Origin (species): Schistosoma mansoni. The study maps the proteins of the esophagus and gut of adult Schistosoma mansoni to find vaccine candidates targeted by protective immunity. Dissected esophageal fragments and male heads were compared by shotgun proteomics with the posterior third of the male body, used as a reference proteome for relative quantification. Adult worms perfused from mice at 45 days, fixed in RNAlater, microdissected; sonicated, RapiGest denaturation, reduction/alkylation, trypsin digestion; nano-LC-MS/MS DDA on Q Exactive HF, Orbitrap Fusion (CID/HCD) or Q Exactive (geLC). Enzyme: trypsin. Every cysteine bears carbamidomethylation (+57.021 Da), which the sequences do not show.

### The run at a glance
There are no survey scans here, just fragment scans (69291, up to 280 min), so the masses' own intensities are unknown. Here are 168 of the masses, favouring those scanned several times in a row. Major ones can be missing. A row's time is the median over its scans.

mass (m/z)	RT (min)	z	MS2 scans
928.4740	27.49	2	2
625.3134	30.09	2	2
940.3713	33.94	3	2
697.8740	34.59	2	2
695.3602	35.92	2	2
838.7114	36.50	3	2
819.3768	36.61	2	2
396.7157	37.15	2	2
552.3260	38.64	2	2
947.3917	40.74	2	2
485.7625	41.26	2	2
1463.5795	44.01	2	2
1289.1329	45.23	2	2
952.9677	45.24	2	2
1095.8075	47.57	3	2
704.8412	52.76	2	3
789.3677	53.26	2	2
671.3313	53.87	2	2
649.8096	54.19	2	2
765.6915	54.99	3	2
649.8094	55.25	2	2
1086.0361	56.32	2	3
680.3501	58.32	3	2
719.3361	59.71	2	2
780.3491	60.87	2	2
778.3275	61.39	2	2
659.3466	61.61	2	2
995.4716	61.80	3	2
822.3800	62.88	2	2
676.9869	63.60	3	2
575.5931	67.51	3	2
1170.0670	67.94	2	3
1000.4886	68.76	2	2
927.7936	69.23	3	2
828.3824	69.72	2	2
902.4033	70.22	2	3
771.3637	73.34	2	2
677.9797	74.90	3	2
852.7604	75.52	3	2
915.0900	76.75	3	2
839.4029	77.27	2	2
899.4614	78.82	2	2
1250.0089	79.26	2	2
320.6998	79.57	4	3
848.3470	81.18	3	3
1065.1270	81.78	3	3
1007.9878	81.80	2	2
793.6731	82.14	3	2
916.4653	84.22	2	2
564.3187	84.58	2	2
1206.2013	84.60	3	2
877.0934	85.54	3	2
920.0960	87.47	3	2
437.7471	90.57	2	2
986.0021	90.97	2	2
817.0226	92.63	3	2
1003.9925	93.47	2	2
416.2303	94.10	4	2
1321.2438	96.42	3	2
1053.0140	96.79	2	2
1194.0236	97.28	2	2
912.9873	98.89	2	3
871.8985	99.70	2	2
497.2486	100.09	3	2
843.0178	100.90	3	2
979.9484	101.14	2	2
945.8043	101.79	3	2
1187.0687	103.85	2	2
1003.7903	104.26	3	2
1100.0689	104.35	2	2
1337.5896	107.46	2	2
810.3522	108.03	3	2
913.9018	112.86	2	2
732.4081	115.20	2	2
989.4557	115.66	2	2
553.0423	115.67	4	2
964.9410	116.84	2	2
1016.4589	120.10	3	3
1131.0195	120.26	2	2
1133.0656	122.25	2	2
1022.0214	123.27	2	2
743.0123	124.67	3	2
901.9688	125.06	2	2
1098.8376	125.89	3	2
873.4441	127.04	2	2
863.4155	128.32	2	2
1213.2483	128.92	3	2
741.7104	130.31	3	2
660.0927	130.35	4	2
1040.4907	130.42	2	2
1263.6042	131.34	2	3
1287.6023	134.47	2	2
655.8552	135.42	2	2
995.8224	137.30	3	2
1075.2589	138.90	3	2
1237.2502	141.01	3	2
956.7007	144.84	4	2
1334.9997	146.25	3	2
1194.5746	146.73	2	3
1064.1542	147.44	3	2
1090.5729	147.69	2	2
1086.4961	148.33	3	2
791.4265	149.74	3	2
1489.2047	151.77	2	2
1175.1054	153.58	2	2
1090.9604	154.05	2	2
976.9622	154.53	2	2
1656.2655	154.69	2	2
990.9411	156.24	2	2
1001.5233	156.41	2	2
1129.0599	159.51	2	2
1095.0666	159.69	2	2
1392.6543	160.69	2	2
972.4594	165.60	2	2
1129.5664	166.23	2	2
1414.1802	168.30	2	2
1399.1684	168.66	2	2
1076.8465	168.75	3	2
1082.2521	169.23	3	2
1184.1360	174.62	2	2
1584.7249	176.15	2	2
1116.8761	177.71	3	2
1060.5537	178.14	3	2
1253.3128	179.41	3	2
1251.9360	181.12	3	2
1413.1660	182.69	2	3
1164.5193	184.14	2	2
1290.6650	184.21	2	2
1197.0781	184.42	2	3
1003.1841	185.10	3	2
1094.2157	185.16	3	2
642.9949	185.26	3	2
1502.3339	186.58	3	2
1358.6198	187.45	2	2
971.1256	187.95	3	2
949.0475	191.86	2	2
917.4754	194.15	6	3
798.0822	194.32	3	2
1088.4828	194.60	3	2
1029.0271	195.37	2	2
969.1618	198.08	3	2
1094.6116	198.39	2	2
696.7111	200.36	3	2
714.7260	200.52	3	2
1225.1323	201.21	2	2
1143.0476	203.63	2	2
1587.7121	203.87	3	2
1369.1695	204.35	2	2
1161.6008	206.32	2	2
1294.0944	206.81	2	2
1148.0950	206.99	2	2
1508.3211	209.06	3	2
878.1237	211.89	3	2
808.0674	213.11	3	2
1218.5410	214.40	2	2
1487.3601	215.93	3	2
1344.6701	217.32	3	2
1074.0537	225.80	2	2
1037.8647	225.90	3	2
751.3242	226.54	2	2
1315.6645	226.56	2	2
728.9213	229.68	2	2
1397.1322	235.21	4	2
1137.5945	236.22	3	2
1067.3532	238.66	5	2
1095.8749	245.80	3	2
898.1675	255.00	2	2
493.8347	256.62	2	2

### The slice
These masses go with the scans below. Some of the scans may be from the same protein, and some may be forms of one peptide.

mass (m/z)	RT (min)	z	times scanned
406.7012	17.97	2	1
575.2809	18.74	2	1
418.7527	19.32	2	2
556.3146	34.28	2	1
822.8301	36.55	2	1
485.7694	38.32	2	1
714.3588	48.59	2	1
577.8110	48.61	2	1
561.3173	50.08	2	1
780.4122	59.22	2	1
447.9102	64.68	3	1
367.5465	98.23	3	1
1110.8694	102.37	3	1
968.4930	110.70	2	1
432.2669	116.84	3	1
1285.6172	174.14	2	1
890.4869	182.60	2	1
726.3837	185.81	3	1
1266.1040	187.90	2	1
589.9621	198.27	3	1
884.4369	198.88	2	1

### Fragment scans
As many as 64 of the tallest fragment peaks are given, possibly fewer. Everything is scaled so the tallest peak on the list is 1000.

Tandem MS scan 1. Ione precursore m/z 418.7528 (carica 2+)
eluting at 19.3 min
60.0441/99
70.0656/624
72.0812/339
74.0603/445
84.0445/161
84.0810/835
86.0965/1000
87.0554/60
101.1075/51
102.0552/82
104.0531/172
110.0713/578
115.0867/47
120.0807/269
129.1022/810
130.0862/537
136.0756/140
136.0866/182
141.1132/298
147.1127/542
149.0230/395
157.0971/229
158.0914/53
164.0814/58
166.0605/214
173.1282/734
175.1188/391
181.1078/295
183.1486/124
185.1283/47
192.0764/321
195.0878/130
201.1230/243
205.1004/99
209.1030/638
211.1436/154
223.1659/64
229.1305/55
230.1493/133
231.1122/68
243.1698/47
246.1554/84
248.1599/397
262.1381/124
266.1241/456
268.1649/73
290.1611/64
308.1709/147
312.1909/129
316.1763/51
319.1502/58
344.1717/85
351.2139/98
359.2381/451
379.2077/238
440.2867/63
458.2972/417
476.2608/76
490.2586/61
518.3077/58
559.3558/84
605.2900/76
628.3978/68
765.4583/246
Fragment ions: y1 +K = 147.1127, y2 +T = 248.1599, y4 +PL = 458.2972, y6 +GI = 628.3978, y7 +H = 765.4583, b2 +AH = 209.1030, b3 +G = 266.1241, b4 +I = 379.2077, b5 +P = 476.2608, y1-H2O = 129.1022, y1-NH3 = 130.0862, y2-H2O = 230.1493, y4-H2O = 440.2867, a2 = 181.1078, a4 = 351.2139, IP-CO internal = 183.1486, HG internal = 195.0878, IP internal = 211.1436, GIP internal = 268.1649, HGI internal = 308.1709, PLT internal = 312.1909, P immonium = 70.0656, T immonium = 74.0603, K-NH3 immonium = 84.0810, L/I immonium = 86.0965, K immonium = 101.1075, H immonium = 110.0713
ID: AHGIPLTK - near certain
From: Acyl carrier protein (A0AA82N8I4)

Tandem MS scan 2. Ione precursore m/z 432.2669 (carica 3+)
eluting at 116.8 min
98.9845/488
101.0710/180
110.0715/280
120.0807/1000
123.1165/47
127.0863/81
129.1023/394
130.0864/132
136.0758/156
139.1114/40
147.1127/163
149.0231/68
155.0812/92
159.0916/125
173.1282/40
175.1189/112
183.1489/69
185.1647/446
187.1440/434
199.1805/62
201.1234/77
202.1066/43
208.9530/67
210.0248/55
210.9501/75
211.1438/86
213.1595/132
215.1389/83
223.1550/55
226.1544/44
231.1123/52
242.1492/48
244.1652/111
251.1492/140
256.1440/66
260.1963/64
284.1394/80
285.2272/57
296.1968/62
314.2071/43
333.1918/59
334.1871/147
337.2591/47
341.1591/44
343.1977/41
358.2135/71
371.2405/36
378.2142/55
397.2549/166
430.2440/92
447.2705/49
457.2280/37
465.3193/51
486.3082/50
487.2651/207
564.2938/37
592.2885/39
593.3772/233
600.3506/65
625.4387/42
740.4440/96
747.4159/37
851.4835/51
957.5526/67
Fragment ions: y1 +K = 147.1127, y2 +L = 260.1963, y3 +H = 397.2549, y5 +PV = 593.3772, y6 +F = 740.4440, b2 +LV = 213.1595, b3 +T = 314.2071, y1-H2O = 129.1023, y1-NH3 = 130.0864, y7-NH3 = 851.4835, b3-H2O = 296.1968, a2 = 185.1647, PVH internal = 334.1871, TLQ internal = 343.1977, PVHL internal = 447.2705, Q immonium = 101.0710, H immonium = 110.0715, F immonium = 120.0807
ID: LVTLQFPVHLK - near certain
From: NIF3-like protein 1 (G4LY02)

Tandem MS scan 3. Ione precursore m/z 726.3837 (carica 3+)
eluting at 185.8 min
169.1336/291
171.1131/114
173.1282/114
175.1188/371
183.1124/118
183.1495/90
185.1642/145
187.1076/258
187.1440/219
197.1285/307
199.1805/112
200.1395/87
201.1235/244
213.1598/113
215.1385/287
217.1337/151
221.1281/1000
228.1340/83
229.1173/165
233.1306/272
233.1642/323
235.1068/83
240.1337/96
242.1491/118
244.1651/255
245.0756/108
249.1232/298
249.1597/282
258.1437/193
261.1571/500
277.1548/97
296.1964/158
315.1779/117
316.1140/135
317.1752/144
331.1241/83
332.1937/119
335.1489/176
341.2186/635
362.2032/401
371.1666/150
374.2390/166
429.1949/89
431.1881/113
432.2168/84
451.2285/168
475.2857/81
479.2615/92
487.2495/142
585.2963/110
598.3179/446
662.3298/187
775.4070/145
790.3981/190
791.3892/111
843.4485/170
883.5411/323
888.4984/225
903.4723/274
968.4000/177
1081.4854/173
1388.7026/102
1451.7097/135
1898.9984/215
Fragment ions: y3 +SQK = 362.2032, y7 = 790.3981, y8 +L = 903.4723, b2 +IF = 261.1571, b3 +I = 374.2390, b4 +T = 475.2857, y2-NH3 = 258.1437, y17-H2O = 1898.9984, a2 = 233.1642
ID: IFITNDLTEQVLDEAISQK - very likely
From: NIF3-like protein 1 (G4LY02)

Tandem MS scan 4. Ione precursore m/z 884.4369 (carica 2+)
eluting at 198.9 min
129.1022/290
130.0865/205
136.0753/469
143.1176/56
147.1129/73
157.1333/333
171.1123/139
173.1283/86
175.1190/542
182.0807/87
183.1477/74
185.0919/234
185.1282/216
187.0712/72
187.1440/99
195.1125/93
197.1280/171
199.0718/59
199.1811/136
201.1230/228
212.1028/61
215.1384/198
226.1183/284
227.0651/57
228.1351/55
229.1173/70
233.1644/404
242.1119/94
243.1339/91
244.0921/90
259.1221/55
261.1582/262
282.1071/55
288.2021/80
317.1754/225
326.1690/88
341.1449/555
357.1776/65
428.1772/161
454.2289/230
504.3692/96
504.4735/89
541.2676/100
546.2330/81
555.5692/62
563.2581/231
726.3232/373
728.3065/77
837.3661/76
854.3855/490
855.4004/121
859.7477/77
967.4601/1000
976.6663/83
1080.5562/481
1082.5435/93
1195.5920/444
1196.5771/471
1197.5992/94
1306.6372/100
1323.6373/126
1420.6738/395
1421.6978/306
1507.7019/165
Fragment ions: y1 +R = 175.1190, y4 +LCD = 563.2581, y5 +Y = 726.3232, y6 +Q = 854.3855, y7 +I = 967.4601, y8 +I = 1080.5562, y9 +D = 1195.5920, y10 +Q = 1323.6373, y11 +P = 1420.6738, y12 +S = 1507.7019, b2 +FL = 261.1582, y4-NH3 = 546.2330, y6-NH3 = 837.3661, a2 = 233.1644, LS-CO internal = 173.1283, SP internal = 185.0919, LS internal = 201.1230, PQ internal = 226.1183, DI internal = 229.1173, QD internal = 244.0921, PQD internal = 341.1449, QDI internal = 357.1776, SPQD internal = 428.1772, PQDI internal = 454.2289, Y immonium = 136.0753
ID: FLSPQDIIQYLCDR - near certain
From: Acyl carrier protein (A0AA82N8I4)

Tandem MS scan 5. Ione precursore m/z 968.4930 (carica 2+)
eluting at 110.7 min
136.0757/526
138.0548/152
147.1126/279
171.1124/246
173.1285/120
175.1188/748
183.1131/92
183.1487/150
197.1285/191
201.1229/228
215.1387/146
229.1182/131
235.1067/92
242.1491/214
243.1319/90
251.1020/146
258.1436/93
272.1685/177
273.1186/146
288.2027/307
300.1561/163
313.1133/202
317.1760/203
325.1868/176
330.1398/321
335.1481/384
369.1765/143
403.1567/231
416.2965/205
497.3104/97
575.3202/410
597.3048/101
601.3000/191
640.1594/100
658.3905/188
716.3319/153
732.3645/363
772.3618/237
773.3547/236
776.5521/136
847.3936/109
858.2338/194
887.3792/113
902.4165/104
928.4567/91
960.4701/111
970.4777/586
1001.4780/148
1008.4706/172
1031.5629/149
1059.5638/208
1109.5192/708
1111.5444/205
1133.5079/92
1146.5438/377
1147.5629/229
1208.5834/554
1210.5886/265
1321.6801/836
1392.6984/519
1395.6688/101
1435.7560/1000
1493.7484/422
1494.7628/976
Fragment ions: y1 +R = 175.1188, y3 +LK = 416.2965, y8 = 1008.4706, y9 +T = 1109.5192, y10 +V = 1208.5834, y11 +I = 1321.6801, y12 +A = 1392.6984, y13 +T = 1493.7484, b3 +SNA = 273.1186, b4 +G = 330.1398, b4-NH3 = 313.1133, b7-H2O = 597.3048, AGI internal = 242.1491
ID: SNAGITAIVTCTESDLKR - near certain
From: NIF3-like protein 1 (G4LY02)

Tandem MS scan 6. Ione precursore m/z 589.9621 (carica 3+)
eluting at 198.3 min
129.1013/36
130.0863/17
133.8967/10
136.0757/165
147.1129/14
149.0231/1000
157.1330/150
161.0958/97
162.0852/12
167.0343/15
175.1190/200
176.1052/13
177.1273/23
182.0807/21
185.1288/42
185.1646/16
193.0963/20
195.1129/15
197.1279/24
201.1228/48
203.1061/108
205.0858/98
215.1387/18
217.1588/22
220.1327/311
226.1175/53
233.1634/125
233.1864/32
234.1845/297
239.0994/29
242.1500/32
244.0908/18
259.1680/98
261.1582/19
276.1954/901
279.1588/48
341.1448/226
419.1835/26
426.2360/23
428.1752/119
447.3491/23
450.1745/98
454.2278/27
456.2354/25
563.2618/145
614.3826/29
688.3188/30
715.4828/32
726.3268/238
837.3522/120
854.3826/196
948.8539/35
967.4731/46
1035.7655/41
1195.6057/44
The same neutral mass as scan 4, in a different charge state. Recurring here: scan 4's b2, y1, y4, y5, y6 and y7.
Fragment ions: y1 +R = 175.1190, y3 +CD = 450.1745, y4 +L = 563.2618, y5 +Y = 726.3268, y6 +Q = 854.3826, y7 +I = 967.4731, b2 +FL = 261.1582, b6 = 688.3188, y6-NH3 = 837.3522, y6-NH3++ = 419.1835, a2 = 233.1634, PQD internal = 341.1448, LSPQ internal = 426.2360, SPQD internal = 428.1752, PQDI internal = 454.2278, Y immonium = 136.0757
ID: FLSPQDIIQYLCDR - near certain
From: Acyl carrier protein (A0AA82N8I4)

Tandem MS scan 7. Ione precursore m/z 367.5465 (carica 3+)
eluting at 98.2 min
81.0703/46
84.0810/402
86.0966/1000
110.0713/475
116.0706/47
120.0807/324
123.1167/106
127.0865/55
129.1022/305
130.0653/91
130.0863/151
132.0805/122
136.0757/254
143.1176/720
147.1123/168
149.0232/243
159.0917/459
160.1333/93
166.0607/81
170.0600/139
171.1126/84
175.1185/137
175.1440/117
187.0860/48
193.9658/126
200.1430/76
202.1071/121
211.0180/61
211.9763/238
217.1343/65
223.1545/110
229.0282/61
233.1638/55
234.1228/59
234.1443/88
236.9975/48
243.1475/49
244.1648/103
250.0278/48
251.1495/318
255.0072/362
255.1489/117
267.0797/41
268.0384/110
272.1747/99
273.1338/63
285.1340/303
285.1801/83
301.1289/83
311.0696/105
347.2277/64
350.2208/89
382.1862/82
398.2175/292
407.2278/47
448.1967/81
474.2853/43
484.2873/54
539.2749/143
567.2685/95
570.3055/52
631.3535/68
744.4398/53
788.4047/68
Fragment ions: y1 +K = 147.1123, y2 +S = 234.1443, y3 +I = 347.2277, y4 +H = 484.2873, y5 +F = 631.3535, y6 +L = 744.4398, b2 +AV = 171.1126, y1-H2O = 129.1022, y1-NH3 = 130.0863, a2 = 143.1176, LFH internal = 398.2175, K-NH3 immonium = 84.0810, L/I immonium = 86.0966, H immonium = 110.0713, F immonium = 120.0807, W immonium = 159.0917
ID: AVWLFHISK - near certain
From: Elongation of very long chain fatty acids protein (A0A3Q0KFV6)

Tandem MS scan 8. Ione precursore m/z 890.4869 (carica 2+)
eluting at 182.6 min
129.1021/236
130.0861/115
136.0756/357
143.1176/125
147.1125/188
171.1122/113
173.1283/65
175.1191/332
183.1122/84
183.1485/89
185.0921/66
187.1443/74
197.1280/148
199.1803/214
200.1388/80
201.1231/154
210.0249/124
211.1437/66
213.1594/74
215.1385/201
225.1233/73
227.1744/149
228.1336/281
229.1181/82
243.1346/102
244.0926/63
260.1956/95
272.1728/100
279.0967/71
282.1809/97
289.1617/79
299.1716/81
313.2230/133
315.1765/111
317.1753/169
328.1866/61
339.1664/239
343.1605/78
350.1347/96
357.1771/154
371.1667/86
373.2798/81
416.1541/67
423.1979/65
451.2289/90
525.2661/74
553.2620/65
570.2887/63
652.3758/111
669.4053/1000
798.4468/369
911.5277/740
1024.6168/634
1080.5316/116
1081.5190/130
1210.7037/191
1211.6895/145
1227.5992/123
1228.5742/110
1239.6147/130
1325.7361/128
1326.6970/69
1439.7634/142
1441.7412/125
Fragment ions: y1 +R = 175.1191, y2 +N = 289.1617, y6 = 669.4053, y7 +E = 798.4468, y8 +L = 911.5277, y9 +L = 1024.6168, y10 +W = 1210.7037, y12 +ND = 1439.7634, b2 +LG = 171.1122, b3 +G = 228.1336, b6 +IND = 570.2887, y6-NH3 = 652.3758, b6-NH3 = 553.2620, a2 = 143.1176, a3 = 200.1388, PL-CO internal = 183.1485, LL-CO internal = 199.1803, PL internal = 211.1437, LE-CO internal = 215.1385, LE-H2O internal = 225.1233, LL internal = 227.1744, LE internal = 243.1346, PLA internal = 282.1809, IND internal = 343.1605, NDW internal = 416.1541
ID: LGGINDWLLEPLAVNR - near certain
From: NIF3-like protein 1 (G4LY02)

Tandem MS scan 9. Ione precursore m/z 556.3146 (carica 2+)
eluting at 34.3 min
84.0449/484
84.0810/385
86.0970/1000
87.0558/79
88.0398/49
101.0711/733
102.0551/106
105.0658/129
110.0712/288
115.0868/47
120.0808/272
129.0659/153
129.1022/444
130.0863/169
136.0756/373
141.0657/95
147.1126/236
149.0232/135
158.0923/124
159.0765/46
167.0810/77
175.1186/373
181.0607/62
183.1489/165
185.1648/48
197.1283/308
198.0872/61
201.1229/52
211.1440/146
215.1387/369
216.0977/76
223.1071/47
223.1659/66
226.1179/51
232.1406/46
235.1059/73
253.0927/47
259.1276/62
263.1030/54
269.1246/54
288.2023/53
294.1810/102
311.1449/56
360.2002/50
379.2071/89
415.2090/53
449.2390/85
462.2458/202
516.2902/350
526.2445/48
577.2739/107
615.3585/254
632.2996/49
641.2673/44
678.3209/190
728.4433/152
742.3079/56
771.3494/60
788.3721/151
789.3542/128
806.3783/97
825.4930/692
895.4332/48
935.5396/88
Fragment ions: y1 +R = 175.1186, y2 +G = 232.1406, y3 +Q = 360.2002, y5 +GV = 516.2902, y6 +V = 615.3585, y7 +L = 728.4433, y8 +P = 825.4930, b2 +AS = 159.0765, y1-NH3 = 158.0923, b2-H2O = 141.0657, b3-H2O = 269.1246, Q-NH3 immonium = 84.0449, L/I immonium = 86.0970, Q immonium = 101.0711
ID: ASQPLVGVQGR - near certain
From: Phosphatidylinositol-3-phosphatase (A0A3Q0KII4)

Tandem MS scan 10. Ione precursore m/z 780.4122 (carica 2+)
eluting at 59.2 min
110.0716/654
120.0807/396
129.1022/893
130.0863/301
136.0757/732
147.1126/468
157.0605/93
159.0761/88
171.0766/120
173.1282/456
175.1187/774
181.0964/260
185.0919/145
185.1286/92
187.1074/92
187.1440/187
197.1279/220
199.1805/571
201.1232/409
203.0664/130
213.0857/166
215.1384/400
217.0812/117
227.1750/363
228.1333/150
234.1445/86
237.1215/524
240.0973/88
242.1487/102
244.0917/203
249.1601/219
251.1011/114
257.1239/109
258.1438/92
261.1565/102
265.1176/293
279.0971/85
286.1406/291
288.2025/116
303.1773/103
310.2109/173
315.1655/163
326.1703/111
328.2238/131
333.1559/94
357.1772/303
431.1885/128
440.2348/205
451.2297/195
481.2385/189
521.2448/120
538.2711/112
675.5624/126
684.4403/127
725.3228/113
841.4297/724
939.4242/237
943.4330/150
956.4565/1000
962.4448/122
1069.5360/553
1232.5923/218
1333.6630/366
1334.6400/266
Fragment ions: y1 +R = 175.1187, y2 +Q = 303.1773, y3 +H = 440.2348, y7 = 841.4297, y8 +D = 956.4565, y9 +I = 1069.5360, y10 +Y = 1232.5923, y11 +T = 1333.6630, b2 +LI = 227.1750, b3 +T = 328.2238, y8-NH3 = 939.4242, b3-H2O = 310.2109, a2 = 199.1805, TV-CO internal = 173.1282, IT-CO internal = 187.1440, IT-H2O internal = 197.1279, TV internal = 201.1232, DS internal = 203.0664, IT internal = 215.1384, TY-CO internal = 237.1215, TY internal = 265.1176, NTV internal = 315.1655, H immonium = 110.0716, Y immonium = 136.0757
ID: LITYIDSNTVHQR - near certain
From: 28S ribosomal protein S22, mitochondrial (A0A3Q0KCE2)

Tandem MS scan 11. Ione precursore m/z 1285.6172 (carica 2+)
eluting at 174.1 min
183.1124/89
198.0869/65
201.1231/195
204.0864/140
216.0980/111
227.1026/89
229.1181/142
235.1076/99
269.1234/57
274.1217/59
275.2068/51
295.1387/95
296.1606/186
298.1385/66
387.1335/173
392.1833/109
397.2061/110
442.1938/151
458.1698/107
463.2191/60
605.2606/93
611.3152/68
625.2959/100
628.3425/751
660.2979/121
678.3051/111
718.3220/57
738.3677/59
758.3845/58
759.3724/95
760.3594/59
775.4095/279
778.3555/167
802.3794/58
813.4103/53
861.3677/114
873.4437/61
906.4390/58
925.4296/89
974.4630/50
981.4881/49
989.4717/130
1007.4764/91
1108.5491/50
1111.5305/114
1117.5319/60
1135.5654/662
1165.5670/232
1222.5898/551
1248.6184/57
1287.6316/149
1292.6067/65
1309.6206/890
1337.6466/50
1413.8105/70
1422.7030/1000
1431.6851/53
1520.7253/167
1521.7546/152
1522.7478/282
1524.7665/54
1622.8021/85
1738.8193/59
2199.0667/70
Fragment ions: -
ID: no confident match

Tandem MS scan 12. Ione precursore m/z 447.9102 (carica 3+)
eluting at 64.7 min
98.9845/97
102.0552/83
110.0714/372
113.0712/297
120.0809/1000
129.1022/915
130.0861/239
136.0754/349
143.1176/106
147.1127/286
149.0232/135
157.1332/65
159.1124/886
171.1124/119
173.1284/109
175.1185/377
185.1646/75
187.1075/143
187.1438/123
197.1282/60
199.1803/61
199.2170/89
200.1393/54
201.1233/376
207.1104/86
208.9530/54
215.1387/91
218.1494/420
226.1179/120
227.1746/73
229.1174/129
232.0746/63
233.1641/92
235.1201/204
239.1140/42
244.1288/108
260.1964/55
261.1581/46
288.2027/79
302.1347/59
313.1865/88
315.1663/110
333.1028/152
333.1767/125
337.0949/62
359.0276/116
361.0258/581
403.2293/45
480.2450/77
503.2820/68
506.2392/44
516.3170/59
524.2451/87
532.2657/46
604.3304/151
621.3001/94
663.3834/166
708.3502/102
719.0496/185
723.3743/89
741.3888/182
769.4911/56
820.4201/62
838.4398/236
Fragment ions: y1 +K = 147.1127, y2 +A = 218.1494, y3 +D = 333.1767, y5 +GL = 503.2820, y6 +T = 604.3304, y7 +H = 741.3888, y8 +P = 838.4398, b2 +IG = 171.1124, y1-H2O = 129.1022, y1-NH3 = 130.0861, y2-H2O = 200.1393, y2-NH3 = 201.1233, y3-H2O = 315.1663, y7-H2O = 723.3743, a2 = 143.1176, PHTGLD internal = 621.3001, H immonium = 110.0714, F immonium = 120.0809
ID: IGVFSPHTGLDAK - near certain
From: NIF3-like protein 1 (G4LY02)

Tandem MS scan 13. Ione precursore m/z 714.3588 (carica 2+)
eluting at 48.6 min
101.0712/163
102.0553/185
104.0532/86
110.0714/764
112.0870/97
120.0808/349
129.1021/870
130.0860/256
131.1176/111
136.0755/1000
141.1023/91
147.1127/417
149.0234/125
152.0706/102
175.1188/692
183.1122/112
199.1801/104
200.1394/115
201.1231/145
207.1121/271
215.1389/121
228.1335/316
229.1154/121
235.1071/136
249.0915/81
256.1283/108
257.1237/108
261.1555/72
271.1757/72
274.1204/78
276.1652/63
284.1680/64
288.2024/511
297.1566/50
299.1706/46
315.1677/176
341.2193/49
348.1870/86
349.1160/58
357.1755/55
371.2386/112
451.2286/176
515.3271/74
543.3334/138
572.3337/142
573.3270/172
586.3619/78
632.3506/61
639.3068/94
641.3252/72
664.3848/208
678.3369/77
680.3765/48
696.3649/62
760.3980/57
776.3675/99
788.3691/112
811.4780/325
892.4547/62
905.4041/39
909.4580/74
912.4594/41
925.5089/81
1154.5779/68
Fragment ions: y1 +R = 175.1188, y2 +L = 288.2024, y5 +GAV = 515.3271, y6 +A = 586.3619, y8 +PQ = 811.4780, y9 +N = 925.5089, y11 +ND = 1154.5779, b2 +LC = 274.1204, y2-NH3 = 271.1757, Q immonium = 101.0712, R-NH3 immonium = 112.0870
ID: LCNDNPQAGAVLR - near certain
From: Gamma-tubulin complex component (A0A5K4FDB7)

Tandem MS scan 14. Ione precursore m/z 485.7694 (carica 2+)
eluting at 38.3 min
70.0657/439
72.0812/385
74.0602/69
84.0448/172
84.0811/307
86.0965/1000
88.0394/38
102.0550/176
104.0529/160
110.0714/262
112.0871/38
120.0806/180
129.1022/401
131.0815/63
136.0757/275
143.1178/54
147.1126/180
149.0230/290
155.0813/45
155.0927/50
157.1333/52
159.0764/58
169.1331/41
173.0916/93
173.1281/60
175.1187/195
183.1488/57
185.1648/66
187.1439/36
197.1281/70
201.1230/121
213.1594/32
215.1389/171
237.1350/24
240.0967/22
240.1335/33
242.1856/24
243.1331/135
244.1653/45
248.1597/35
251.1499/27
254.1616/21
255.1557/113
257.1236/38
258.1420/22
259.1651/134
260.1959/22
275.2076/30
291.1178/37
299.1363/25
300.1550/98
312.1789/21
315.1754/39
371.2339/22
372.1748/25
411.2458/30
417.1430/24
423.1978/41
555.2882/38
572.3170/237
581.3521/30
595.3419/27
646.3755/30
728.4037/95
Fragment ions: -
ID: unassigned

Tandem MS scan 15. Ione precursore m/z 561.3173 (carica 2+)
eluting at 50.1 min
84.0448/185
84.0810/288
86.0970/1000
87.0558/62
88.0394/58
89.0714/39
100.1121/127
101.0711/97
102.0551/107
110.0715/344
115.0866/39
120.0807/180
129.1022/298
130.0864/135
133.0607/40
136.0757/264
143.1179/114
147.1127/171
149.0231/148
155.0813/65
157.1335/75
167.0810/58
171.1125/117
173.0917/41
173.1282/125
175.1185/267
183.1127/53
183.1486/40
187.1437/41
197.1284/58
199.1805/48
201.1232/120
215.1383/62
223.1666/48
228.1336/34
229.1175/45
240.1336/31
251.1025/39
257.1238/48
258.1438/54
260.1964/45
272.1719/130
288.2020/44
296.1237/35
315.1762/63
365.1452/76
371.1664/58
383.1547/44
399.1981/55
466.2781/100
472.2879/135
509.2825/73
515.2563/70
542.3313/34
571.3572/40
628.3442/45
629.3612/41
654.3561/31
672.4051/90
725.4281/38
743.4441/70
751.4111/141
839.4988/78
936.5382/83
Fragment ions: y1 +R = 175.1185, y2 +P = 272.1719, y4 +PP = 466.2781, y6 +ST = 654.3561, y7 +P = 751.4111, b2 +LG = 171.1125, a2 = 143.1179, GLS-H2O internal = 240.1336, GLS internal = 258.1438, L/I immonium = 86.0970
ID: LGLSPSTPPPR - very likely; or ANPPLSPANIK - long shot
From: Polypeptide N-acetylgalactosaminyltransferase (A0A3Q0KBU6)

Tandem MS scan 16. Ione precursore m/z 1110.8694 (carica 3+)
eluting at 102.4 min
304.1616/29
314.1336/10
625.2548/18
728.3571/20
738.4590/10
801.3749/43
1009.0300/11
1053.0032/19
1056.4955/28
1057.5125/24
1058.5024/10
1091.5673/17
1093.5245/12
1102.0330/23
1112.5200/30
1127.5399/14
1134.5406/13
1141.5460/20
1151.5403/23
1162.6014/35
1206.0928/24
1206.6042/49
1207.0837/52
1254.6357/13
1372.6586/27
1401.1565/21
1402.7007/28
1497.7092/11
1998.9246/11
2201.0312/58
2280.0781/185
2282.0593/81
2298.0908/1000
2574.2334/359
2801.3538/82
Fragment ions: y2 +ER = 304.1616, y7 = 801.3749, y22 = 2201.0312, y23 +P = 2298.0908, y24++ +L = 1206.0928, y25 +Y = 2574.2334, y27++ +GI = 1372.6586, y28 +G = 2801.3538, y20-H2O = 1998.9246, y23-H2O = 2280.0781, b8-H2O = 625.2548, PTD internal = 314.1336, y24++ iso1 = 1206.6042
ID: TGGPTDGGIYLPPSSSTAVVNETGGGRPSSPEER as its M+1 isotope - toss-up
From: Phosphatidylinositol-3-phosphatase (A0A3Q0KII4), if the peptide is right

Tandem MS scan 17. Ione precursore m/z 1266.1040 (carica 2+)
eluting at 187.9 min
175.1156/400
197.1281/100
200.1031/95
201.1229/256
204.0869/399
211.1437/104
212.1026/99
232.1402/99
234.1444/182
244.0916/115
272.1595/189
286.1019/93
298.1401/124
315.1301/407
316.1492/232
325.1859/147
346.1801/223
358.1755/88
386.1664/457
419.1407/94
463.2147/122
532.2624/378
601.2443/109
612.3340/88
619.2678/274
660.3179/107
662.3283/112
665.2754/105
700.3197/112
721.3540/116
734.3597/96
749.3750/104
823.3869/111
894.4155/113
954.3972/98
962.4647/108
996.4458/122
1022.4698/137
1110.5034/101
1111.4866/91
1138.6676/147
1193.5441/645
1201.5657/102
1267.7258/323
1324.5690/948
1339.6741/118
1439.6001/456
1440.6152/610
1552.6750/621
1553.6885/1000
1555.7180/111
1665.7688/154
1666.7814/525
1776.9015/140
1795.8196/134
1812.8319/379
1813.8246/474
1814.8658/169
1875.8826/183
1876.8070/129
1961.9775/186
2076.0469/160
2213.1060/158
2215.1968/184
Fragment ions: -
ID: unassigned

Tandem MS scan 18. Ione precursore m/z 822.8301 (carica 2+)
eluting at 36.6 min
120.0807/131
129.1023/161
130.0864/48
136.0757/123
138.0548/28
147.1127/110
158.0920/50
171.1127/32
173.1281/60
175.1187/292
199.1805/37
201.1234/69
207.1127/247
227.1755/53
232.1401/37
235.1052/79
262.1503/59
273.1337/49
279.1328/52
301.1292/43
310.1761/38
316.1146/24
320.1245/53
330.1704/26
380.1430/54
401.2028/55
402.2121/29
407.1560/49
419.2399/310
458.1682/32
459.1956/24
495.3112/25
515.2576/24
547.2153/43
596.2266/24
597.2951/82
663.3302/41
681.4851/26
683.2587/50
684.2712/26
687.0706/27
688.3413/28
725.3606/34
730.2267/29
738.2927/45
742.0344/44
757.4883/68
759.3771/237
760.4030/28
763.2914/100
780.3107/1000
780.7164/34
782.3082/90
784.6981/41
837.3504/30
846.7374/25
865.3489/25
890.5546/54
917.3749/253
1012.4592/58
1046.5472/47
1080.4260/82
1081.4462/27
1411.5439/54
Fragment ions: y1 +R = 175.1187, y4 +CTC = 596.2266, y5 +S = 683.2587, y6 +P = 780.3107, y7 +H = 917.3749, y7++ = 459.1956, y8 +Y = 1080.4260, b2 +SF = 235.1052, b4 +GD = 407.1560, b8 = 865.3489, y1-NH3 = 158.0920, y6-NH3 = 763.2914, b6-H2O = 547.2153, a2 = 207.1127, a8 = 837.3504, YH-CO internal = 273.1337, YH internal = 301.1292, FGD internal = 320.1245, F immonium = 120.0807, Y immonium = 136.0757
ID: SFGDSAYHPSCTCR - near certain
From: Choline dehydrogenase (A0A5K4F0H9)

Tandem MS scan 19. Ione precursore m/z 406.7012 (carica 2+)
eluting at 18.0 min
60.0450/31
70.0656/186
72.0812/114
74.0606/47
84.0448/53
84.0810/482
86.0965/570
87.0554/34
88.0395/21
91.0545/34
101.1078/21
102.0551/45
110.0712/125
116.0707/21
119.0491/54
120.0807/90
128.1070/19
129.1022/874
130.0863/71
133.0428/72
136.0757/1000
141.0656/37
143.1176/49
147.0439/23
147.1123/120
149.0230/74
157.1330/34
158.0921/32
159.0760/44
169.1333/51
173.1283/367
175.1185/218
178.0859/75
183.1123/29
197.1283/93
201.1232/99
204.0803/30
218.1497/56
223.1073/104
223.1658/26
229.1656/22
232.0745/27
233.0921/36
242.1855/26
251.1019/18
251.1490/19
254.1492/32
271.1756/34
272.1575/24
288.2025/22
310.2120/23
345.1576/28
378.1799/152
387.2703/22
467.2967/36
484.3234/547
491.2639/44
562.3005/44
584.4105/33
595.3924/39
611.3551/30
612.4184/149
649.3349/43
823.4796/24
Fragment ions: y1 +K = 147.1123, y2 +A = 218.1497, y3 +C = 378.1799, y4 +I = 491.2639, y5 +A = 562.3005, y6 +S = 649.3349, b2 +YS = 251.1019, y1-H2O = 129.1022, y1-NH3 = 130.0863, y2-NH3 = 201.1232, b2-H2O = 233.0921, a2 = 223.1073, SAI-H2O internal = 254.1492, SAI internal = 272.1575, AIC internal = 345.1576, S immonium = 60.0450, K-NH3 immonium = 84.0810, L/I immonium = 86.0965, K immonium = 101.1078, C(cam) immonium = 133.0428, Y immonium = 136.0757
ID: YSAICAK - near certain
From: ATP synthase subunit epsilon, mitochondrial (A0A3Q0KGX6)

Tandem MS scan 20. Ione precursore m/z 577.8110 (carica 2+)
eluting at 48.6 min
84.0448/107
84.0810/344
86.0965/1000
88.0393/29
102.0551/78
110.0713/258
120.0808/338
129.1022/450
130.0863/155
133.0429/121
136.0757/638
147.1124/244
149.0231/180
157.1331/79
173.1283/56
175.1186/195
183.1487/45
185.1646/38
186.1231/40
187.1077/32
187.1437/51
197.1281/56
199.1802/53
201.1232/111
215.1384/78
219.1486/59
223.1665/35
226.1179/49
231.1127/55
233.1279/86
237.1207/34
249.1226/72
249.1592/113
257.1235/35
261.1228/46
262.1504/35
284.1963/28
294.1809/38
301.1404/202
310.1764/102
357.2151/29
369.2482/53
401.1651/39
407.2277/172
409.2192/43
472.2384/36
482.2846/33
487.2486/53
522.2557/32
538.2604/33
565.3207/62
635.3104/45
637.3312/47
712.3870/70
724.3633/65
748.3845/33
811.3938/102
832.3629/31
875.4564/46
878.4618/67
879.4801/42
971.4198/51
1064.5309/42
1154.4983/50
Fragment ions: y1 +K = 147.1124, y2 +Y = 310.1764, y3 +P = 407.2277, y4 +D = 522.2557, y7 +DKI = 878.4618, b6 = 748.3845, y1-H2O = 129.1022, y1-NH3 = 130.0863, a2 = 249.1592, DKI internal = 357.2151, DKID internal = 472.2384, K-NH3 immonium = 84.0810, L/I immonium = 86.0965, D immonium = 88.0393, Y immonium = 136.0757
ID: LYDKIDPYK - near certain
From: Acyl carrier protein (A0AA82N8I4)

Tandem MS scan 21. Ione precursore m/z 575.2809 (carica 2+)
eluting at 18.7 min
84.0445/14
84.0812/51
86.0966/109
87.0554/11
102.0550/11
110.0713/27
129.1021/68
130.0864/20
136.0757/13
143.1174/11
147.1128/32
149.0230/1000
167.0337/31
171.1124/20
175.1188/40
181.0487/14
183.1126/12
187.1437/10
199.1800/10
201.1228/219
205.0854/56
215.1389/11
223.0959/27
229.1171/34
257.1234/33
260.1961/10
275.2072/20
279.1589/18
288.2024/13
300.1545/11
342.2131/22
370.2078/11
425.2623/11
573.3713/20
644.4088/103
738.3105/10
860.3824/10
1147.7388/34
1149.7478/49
Fragment ions: y1 +K = 147.1128, y6 = 738.3105, b2 +IG = 171.1124, y1-H2O = 129.1021, y1-NH3 = 130.0864, a2 = 143.1174, Q-NH3 immonium = 84.0445, K-NH3 immonium = 84.0812, L/I immonium = 86.0966
ID: IGAAVTQSDCK - very likely
From: Choline dehydrogenase (A0A5K4F0H9)

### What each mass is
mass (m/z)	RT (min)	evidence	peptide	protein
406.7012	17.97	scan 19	YSAICAK	ATP synthase subunit epsilon, mitochondrial (A0A3Q0KGX6)
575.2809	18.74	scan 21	IGAAVTQSDCK	Choline dehydrogenase (A0A5K4F0H9)
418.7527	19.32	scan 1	AHGIPLTK	Acyl carrier protein (A0AA82N8I4)
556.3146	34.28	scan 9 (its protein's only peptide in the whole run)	ASQPLVGVQGR	Phosphatidylinositol-3-phosphatase (A0A3Q0KII4) (rests on one peptide)
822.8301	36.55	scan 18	SFGDSAYHPSCTCR	Choline dehydrogenase (A0A5K4F0H9)
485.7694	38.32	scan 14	unassigned	-
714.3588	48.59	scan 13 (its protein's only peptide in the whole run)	LCNDNPQAGAVLR	Gamma-tubulin complex component (A0A5K4FDB7) (rests on one peptide)
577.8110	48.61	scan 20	LYDKIDPYK	Acyl carrier protein (A0AA82N8I4)
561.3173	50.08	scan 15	LGLSPSTPPPR	Polypeptide N-acetylgalactosaminyltransferase (A0A3Q0KBU6)
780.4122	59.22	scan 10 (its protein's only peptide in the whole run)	LITYIDSNTVHQR	28S ribosomal protein S22, mitochondrial (A0A3Q0KCE2) (rests on one peptide)
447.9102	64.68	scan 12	IGVFSPHTGLDAK	NIF3-like protein 1 (G4LY02)
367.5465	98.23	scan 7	AVWLFHISK	Elongation of very long chain fatty acids protein (A0A3Q0KFV6)
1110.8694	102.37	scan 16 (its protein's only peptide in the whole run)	TGGPTDGGIYLPPSSSTAVVNETGGGRPSSPEER as its M+1 isotope (uncertain)	Phosphatidylinositol-3-phosphatase (A0A3Q0KII4), if the peptide is right (rests on one peptide)
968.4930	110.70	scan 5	SNAGITAIVTCTESDLKR	NIF3-like protein 1 (G4LY02)
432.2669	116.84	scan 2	LVTLQFPVHLK	NIF3-like protein 1 (G4LY02)
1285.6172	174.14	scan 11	unassigned	-
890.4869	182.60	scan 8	LGGINDWLLEPLAVNR	NIF3-like protein 1 (G4LY02)
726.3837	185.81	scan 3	IFITNDLTEQVLDEAISQK	NIF3-like protein 1 (G4LY02)
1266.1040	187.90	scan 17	unassigned	-
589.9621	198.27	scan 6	FLSPQDIIQYLCDR	Acyl carrier protein (A0AA82N8I4)
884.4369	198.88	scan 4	FLSPQDIIQYLCDR	Acyl carrier protein (A0AA82N8I4)

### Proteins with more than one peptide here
- Scans 1, 4, 6 and 20: 3 peptides of Acyl carrier protein (A0AA82N8I4). These scans cover residues 53-60, 73-81 and 122-135 of its 140 residues.
- Scans 2, 3, 5, 8 and 12: 5 peptides of NIF3-like protein 1 (G4LY02). These scans cover residues 40-58, 94-122, 164-181 and 210-220 of its 347 residues.
- Scans 18 and 21: 2 peptides of Choline dehydrogenase (A0A5K4F0H9). These scans cover residues 525-538 and 564-574 of its 652 residues.